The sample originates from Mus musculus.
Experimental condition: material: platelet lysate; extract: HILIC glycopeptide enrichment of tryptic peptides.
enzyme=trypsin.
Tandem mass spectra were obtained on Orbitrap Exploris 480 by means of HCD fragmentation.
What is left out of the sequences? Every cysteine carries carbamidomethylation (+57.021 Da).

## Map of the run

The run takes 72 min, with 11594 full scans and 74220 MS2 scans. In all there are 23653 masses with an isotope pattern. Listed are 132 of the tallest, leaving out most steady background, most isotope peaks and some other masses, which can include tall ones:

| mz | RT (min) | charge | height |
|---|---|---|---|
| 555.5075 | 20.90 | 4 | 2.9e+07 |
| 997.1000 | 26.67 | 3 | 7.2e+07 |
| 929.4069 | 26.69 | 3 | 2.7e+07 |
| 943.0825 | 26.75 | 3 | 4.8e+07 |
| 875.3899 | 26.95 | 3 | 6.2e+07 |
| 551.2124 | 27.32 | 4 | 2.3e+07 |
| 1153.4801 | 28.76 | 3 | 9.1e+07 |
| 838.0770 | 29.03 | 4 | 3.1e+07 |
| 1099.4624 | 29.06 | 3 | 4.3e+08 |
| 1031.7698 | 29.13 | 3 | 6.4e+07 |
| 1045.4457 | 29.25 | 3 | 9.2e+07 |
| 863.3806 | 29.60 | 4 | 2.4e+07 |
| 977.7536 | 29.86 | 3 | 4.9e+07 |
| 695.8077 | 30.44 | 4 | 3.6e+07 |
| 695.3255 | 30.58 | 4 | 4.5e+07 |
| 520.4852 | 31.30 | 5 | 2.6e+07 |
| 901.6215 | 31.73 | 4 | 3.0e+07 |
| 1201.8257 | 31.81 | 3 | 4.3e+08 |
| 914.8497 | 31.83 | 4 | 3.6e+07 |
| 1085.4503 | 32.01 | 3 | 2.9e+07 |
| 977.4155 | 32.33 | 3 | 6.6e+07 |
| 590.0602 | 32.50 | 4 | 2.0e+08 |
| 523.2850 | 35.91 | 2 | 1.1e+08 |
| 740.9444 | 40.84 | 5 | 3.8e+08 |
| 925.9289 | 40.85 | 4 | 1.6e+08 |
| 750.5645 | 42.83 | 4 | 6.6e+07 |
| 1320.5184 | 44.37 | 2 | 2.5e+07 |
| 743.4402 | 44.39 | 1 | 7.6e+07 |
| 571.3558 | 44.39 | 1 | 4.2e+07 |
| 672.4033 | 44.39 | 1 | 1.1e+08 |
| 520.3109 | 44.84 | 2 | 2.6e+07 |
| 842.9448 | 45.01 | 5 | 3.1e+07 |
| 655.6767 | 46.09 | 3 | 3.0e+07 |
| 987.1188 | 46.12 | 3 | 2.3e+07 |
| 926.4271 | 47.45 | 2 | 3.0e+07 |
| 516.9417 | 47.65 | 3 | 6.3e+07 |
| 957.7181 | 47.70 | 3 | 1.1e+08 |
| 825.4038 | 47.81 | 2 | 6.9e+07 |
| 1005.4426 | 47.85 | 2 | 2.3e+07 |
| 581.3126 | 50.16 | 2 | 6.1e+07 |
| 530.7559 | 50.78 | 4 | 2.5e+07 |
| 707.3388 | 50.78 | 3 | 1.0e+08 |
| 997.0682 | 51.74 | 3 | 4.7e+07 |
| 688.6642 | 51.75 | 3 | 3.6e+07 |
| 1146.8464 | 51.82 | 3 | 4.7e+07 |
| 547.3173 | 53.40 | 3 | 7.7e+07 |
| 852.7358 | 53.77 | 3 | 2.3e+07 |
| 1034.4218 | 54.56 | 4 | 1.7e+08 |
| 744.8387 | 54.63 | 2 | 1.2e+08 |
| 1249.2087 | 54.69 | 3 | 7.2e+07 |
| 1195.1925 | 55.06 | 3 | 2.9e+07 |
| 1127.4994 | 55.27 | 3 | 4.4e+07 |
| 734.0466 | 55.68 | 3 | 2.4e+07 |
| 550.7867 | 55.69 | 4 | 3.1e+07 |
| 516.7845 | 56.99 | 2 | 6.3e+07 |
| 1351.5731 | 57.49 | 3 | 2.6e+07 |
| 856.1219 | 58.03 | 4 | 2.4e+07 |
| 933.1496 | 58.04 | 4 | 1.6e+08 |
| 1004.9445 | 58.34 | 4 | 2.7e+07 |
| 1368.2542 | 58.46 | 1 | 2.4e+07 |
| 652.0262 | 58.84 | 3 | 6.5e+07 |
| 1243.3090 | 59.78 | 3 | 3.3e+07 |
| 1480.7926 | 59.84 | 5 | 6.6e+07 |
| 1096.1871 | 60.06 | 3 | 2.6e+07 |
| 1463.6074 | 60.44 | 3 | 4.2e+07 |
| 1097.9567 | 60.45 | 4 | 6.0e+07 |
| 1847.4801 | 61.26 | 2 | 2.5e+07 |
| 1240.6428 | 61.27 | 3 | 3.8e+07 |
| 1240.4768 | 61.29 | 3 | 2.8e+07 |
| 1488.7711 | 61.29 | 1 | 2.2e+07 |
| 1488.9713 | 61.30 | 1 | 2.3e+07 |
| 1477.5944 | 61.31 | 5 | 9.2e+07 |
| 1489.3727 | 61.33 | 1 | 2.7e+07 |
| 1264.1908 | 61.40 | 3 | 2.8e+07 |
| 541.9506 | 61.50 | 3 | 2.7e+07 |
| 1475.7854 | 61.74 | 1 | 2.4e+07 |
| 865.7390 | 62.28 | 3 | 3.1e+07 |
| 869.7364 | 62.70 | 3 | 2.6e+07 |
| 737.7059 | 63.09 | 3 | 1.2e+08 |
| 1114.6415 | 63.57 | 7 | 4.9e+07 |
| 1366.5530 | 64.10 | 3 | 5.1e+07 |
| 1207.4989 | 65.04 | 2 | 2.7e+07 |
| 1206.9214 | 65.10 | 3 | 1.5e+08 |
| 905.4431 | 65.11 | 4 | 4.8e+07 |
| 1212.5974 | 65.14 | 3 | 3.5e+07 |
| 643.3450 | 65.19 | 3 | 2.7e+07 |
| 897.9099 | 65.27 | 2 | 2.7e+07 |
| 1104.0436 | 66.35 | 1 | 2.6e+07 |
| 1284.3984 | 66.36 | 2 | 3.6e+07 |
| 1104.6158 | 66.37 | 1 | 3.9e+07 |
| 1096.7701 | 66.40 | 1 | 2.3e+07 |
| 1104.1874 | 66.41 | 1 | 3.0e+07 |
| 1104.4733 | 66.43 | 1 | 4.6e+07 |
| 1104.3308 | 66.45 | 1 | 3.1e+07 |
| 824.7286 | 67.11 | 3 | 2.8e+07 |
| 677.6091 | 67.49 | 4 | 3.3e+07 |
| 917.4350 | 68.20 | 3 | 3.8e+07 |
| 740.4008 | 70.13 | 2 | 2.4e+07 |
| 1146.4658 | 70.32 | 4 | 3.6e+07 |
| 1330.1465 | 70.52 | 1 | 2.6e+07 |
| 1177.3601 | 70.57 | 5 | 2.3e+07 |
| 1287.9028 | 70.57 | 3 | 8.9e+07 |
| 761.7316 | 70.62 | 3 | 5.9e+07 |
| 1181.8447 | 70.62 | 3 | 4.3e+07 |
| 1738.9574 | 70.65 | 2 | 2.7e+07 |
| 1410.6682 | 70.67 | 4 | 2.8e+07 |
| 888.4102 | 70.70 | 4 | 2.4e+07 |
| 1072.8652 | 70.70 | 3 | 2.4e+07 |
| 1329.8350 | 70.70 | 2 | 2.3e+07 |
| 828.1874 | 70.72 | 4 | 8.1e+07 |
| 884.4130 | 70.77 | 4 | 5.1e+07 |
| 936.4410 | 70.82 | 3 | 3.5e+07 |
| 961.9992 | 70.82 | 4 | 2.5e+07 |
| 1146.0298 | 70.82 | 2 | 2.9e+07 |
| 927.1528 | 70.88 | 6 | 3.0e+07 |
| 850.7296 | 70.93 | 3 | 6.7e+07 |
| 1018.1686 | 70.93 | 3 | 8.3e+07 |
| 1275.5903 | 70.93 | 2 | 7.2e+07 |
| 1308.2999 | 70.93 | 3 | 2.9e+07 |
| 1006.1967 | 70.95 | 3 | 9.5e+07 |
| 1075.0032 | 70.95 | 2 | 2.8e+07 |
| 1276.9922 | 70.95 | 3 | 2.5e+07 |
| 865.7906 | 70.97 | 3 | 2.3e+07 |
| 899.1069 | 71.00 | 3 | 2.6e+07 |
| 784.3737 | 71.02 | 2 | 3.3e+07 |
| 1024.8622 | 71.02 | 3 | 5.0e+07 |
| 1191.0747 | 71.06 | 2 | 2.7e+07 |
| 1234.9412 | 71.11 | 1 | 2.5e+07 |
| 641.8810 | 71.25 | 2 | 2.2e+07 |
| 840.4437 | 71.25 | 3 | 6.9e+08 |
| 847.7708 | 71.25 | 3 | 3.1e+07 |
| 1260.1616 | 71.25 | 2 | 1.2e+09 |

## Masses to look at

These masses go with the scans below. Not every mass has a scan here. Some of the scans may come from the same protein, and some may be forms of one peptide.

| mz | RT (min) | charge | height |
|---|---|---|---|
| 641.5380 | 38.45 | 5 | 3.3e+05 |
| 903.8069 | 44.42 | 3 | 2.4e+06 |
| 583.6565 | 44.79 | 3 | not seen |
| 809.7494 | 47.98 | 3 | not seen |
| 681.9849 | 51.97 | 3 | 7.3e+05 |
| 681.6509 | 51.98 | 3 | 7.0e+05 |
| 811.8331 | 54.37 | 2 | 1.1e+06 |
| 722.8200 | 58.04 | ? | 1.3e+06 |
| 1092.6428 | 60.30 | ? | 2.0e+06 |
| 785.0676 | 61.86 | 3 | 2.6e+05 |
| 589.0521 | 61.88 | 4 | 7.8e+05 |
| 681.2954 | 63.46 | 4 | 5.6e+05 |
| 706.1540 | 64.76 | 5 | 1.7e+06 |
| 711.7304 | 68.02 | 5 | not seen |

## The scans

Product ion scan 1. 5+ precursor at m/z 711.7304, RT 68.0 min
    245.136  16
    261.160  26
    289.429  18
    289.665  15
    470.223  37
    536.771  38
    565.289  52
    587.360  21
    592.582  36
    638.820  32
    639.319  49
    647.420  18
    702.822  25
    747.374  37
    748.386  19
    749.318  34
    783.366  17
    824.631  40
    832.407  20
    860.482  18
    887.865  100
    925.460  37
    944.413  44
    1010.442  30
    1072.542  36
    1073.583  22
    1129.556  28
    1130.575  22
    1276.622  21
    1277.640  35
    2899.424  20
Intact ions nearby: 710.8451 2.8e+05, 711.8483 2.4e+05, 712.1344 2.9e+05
Annotation:
587.360 → y6
747.374 → y7 +C
860.482 → y8 +I
1072.542 → y10 +PD
536.771 → y10^2
1129.556 → y11 +G
565.289 → y11^2
1276.622 → y12 +F
638.820 → y12^2
261.160 → b2 +LF
470.223 → internal-PSGLD
639.319 → y12^2 iso1
Match: LFPSGLDQKDMHGDSEYNIMFGPDICGPGTKK (prob. 0.60)

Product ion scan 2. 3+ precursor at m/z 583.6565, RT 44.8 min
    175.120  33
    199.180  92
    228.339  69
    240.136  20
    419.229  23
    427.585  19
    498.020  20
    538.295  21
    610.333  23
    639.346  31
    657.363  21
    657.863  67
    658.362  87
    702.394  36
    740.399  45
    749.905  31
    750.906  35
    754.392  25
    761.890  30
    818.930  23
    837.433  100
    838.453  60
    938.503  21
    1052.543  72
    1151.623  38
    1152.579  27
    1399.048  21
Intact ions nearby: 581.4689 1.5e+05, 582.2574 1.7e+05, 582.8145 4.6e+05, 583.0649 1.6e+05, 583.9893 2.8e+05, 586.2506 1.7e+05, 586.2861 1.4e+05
Annotation:
175.120 → y1 +R
538.295 → y4 +TVY
639.346 → y5 +T
740.399 → y6 +T
837.433 → y7 +P
419.229 → y7^2
938.503 → y8 +T
1052.543 → y9 +N
1151.623 → y10 +V
761.890 → y13^2 +NEK
199.180 → a2
Match: ILNEKVNTPTTTVYR (prob. 0.99)

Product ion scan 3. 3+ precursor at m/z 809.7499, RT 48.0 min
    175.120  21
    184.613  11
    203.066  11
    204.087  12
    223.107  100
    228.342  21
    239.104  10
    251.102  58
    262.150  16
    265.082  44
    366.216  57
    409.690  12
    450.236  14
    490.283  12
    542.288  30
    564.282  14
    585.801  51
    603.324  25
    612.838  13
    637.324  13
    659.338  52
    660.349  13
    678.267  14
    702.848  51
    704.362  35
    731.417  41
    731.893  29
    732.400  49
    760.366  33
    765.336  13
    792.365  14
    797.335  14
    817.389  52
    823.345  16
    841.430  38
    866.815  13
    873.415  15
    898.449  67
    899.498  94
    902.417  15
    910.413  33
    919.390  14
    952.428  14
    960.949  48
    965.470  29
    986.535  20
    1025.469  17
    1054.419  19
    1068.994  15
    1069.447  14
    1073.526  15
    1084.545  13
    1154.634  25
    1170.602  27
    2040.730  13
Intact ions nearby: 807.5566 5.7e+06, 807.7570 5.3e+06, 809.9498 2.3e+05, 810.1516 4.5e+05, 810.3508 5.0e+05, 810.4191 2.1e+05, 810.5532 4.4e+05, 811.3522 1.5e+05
Annotation:
175.120 → y1 +R
731.417 → y7
366.216 → y7^2
899.498 → y9 +PA
986.535 → y10 +S
1154.634 → y12 +PA
731.893 → y16^2
965.470 → b12
732.400 → y16^2 iso1
Match: ISPSGPGGSGPAPGPGPASPAPPAPPPR (prob. 0.60)

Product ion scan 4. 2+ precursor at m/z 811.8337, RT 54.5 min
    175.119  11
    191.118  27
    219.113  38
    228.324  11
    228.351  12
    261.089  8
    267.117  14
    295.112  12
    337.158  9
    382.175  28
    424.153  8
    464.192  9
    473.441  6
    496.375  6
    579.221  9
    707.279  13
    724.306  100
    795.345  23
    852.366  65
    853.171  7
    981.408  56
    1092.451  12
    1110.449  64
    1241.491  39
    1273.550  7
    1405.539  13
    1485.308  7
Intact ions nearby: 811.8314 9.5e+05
Annotation:
175.119 → y1 +R
464.192 → y3 +CE
724.306 → y5 +PY
795.345 → y6 +A
852.366 → y7 +G
981.408 → y8 +E
1110.449 → y9 +E
1241.491 → y10 +M
219.113 → b2 +AF
382.175 → b3 +Y
707.279 → y5-NH3
191.118 → a2
261.089 → internal-ME
267.117 → internal-YM-CO
295.112 → internal-YM
424.153 → internal-YME
Match: AFYMEEGAPYCER (prob. 0.99)

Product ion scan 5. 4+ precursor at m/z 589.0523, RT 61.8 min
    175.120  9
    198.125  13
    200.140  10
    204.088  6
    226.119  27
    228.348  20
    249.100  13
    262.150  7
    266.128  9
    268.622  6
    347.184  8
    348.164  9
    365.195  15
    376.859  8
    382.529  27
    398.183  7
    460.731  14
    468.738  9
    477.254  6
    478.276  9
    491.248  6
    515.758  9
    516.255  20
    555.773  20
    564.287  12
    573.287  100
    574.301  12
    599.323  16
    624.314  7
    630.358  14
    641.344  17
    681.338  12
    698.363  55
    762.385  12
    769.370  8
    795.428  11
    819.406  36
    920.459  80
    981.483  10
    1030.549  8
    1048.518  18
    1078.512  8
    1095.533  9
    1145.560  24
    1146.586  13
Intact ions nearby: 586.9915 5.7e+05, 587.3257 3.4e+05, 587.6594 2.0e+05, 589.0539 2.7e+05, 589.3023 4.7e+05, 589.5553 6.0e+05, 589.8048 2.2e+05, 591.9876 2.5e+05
Annotation:
175.120 → y1 +R
262.150 → y2 +S
599.323 → y5 +SHL
762.385 → y6 +Y
819.406 → y7 +G
920.459 → y8 +T
460.731 → y8^2
1048.518 → y9 +Q
1145.560 → y10 +P
573.287 → y10^2
382.529 → y10^3
266.128 → b2 +QH
365.195 → b3 +V
478.276 → b4 +I
641.344 → b5 +Y
698.363 → b6 +G
795.428 → b7 +P
981.483 → b8 +W
491.248 → b8^2
1095.533 → b9 +N
515.758 → y9-H2O^2
516.255 → y9-NH3^2
564.287 → y10-H2O^2
249.100 → b2-NH3
347.184 → b3-H2O
348.164 → b3-NH3
624.314 → b5-NH3
681.338 → b6-NH3
1078.512 → b9-NH3
198.125 → internal-PQ-CO
226.119 → internal-PQ
398.183 → internal-PWN
Match: QHVIYGPWNLPQTGYSHLSR (prob. 0.99)

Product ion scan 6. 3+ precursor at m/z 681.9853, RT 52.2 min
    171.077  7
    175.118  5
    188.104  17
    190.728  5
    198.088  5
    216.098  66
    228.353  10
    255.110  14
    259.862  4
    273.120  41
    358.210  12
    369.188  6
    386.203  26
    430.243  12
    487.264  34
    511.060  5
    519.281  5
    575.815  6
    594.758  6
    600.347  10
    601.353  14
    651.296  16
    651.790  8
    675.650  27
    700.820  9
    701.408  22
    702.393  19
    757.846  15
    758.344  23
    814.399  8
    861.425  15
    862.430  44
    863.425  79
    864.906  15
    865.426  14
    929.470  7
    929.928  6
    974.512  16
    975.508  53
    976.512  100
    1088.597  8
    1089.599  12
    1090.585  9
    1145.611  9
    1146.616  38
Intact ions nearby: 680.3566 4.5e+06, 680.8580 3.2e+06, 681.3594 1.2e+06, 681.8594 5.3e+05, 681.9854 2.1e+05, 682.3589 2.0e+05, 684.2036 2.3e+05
Annotation:
175.118 → y1 +R
594.758 → y9^2
651.296 → y10^2 +L
700.820 → y11^2 +V
757.846 → y12^2 +N
814.399 → y13^2 +L
864.906 → y14^2 +T
675.650 → precursor-H2O^3
758.344 → y12^2 iso1
Match: QGETLNVLETGYSRCCR with an M+1 precursor (prob. 0.90)

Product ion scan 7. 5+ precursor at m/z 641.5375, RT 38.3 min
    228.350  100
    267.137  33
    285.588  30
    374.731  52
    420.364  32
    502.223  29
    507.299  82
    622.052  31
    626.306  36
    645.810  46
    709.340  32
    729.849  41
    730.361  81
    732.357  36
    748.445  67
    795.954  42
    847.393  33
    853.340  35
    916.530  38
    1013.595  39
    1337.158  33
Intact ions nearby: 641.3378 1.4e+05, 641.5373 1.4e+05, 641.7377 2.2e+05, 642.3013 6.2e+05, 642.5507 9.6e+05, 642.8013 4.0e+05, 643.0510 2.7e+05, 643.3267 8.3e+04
Annotation:
748.445 → y7
374.731 → y7^2
916.530 → y9 +PA
1013.595 → y10 +P
507.299 → y10^2
795.954 → y17^2
645.810 → b15^2
729.849 → b17^2 +PA
Match: GGHNKISPSGPGGSGPAPGPGPASPAPPAPPPRGPK with an M+1 precursor (prob. 0.60)

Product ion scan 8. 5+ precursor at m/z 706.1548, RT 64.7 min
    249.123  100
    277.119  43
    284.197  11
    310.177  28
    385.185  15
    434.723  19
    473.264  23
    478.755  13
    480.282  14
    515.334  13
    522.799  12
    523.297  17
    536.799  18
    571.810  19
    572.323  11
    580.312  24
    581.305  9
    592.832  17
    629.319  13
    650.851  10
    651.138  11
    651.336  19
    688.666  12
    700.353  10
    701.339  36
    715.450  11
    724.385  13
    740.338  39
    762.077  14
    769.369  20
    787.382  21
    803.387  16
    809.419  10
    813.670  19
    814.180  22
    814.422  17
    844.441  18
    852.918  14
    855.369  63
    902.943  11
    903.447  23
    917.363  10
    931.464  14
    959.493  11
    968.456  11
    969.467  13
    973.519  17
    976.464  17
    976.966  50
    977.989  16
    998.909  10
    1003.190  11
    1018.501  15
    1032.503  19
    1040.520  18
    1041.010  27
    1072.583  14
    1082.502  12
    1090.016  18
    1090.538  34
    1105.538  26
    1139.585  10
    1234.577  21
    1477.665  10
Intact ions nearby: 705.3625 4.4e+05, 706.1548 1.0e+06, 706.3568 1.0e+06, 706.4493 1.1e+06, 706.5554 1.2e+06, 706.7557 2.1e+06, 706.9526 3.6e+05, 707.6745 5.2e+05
Annotation:
523.297 → y5
580.312 → y6 +G
740.338 → y7 +C
855.369 → y8 +D
968.456 → y9 +I
1082.502 → y10 +N
902.943 → y16^2
976.464 → y17^2 +F
1040.520 → y18^2 +Q
1090.016 → y19^2 +V
1139.585 → y20^2 +V
277.119 → b2 +FE
724.385 → b13^2
249.123 → a2
903.447 → y16^2 iso1
969.467 → y9 iso1
Match: FEPFSNKGQTLVVQFTVKHEQNIDCGGGYVK (prob. 0.90)

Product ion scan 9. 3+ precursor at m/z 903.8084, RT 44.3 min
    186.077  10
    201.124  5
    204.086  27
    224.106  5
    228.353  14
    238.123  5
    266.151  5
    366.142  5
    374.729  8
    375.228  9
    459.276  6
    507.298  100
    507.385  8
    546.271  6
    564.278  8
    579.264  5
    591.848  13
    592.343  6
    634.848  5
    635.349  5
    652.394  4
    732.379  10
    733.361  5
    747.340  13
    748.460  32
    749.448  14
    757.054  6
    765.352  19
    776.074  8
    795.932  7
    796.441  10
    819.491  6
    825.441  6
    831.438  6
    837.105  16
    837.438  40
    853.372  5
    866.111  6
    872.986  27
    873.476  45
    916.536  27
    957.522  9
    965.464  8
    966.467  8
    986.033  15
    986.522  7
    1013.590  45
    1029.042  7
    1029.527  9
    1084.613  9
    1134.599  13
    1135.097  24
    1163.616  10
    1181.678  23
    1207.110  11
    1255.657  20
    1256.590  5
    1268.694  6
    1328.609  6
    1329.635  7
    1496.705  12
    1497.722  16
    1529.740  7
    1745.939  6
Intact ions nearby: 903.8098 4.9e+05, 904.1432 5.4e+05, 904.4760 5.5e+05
Annotation:
748.460 → y7
374.729 → y7^2
819.491 → y8 +A
916.536 → y9 +P
1013.590 → y10 +P
507.298 → y10^2
1084.613 → y11 +A
1181.678 → y12 +P
1268.694 → y13 +S
634.848 → y13^2
795.932 → y17^2
872.986 → y19^2 +PG
1029.042 → y23^2
1134.599 → y26^2 +PGG
837.105 → y29^3 +PSG
866.111 → y30^3 +S
201.124 → b2 +IS
965.464 → b12
266.151 → internal-PAP
635.349 → y13^2 iso1
796.441 → y17^2 iso1
837.438 → y29^3 iso1
966.467 → b12 iso1
1135.097 → y26^2 iso1
Match: ISPSGPGGSGPAPGPGPASPAPPAPPPRGPK (prob. 0.90)

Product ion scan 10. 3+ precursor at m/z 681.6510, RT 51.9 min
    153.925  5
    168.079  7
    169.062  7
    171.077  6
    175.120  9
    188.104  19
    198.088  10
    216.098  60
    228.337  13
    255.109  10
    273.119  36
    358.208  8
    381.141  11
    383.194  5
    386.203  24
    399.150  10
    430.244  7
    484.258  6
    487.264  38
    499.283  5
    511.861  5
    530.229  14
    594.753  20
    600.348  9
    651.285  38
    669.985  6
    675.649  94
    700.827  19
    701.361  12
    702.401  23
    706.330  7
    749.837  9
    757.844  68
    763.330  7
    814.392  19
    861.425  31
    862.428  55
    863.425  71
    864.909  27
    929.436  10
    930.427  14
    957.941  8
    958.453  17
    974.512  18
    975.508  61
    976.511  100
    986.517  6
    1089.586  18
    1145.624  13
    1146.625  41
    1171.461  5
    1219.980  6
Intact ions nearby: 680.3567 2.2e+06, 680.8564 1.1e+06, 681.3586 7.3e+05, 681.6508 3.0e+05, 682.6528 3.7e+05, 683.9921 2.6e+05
Annotation:
175.120 → y1 +R
168.079 → y2^2 +C
651.285 → y4 +RC
530.229 → y8^2
594.753 → y9^2 +E
700.827 → y11^2 +VL
757.844 → y12^2 +N
814.392 → y13^2 +L
864.909 → y14^2 +T
929.436 → y15^2 +E
957.941 → y16^2 +G
1171.461 → y9-NH3
169.062 → b2-NH3
399.150 → b4-NH3
675.649 → precursor-H2O^3
Match: QGETLNVLETGYSRCCR (prob. 0.99)
Another precursor seems to contribute: NTGIICTIGPASR [z=2] - b2 216.098, b3 273.119, b4 386.203, y4 430.244, y5 487.264, y6 600.348, y8 861.425, y9 974.512

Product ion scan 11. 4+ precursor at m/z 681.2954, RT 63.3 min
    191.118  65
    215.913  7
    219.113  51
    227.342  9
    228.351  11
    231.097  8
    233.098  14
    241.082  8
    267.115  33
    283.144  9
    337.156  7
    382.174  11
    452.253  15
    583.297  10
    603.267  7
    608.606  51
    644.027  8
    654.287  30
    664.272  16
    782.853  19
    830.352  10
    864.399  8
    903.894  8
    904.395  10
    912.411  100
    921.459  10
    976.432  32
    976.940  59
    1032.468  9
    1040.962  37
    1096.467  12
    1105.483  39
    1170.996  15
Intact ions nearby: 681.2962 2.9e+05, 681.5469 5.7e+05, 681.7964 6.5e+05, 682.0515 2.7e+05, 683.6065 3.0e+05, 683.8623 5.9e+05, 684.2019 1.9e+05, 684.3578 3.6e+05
Annotation:
452.253 → y4
583.297 → y5 +M
912.411 → y14^2
608.606 → y14^3
976.432 → y16^2 +GA
1040.962 → y17^2 +E
1105.483 → y18^2 +E
1170.996 → y19^2 +M
219.113 → b2 +AF
382.174 → b3 +Y
283.144 → y5-H2O^2
903.894 → y14-NH3^2
1096.467 → y18-H2O^2
191.118 → a2
904.395 → y14-NH3^2 iso1
976.940 → y16^2 iso1
Match: AFYMEEGAPYCERDYEKMFGTK (prob. 0.90)

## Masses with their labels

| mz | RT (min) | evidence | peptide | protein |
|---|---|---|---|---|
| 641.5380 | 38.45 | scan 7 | GGHNKISPSGPGGSGPAPGPGPASPAPPAPPPRGPK with an M+1 precursor (uncertain) | Shank3, if the peptide is right |
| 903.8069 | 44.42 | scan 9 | ISPSGPGGSGPAPGPGPASPAPPAPPPRGPK | Shank3 |
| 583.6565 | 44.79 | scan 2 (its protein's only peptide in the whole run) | ILNEKVNTPTTTVYR | Tars1 (rests on one peptide) |
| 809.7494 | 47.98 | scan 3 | ISPSGPGGSGPAPGPGPASPAPPAPPPR (uncertain) | Shank3, if the peptide is right |
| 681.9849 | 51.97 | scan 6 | QGETLNVLETGYSRCCR with an M+1 precursor | Ecm1 |
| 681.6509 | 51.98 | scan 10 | QGETLNVLETGYSRCCR | Ecm1 |
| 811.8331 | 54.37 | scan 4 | AFYMEEGAPYCER | Pdlim7 |
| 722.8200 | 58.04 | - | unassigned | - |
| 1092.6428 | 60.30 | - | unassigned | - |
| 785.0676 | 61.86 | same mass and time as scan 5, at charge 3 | QHVIYGPWNLPQTGYSHLSR | Ecm1 |
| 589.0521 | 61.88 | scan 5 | QHVIYGPWNLPQTGYSHLSR | Ecm1 |
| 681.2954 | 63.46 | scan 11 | AFYMEEGAPYCERDYEKMFGTK | Pdlim7 |
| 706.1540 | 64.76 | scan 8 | FEPFSNKGQTLVVQFTVKHEQNIDCGGGYVK | Calr |
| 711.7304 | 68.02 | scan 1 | LFPSGLDQKDMHGDSEYNIMFGPDICGPGTKK (uncertain) | Calr, if the peptide is right |

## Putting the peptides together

- Scans 4 and 11: 2 peptides of PDZ and LIM domain protein 7 (Pdlim7, Q3TJD7). These scans cover residues 378-399 of its 457 residues.
- Scans 5, 6 and 10: 2 peptides of Extracellular matrix protein 1 (Ecm1, Q61508). These scans cover residues 205-241 of its 559 residues.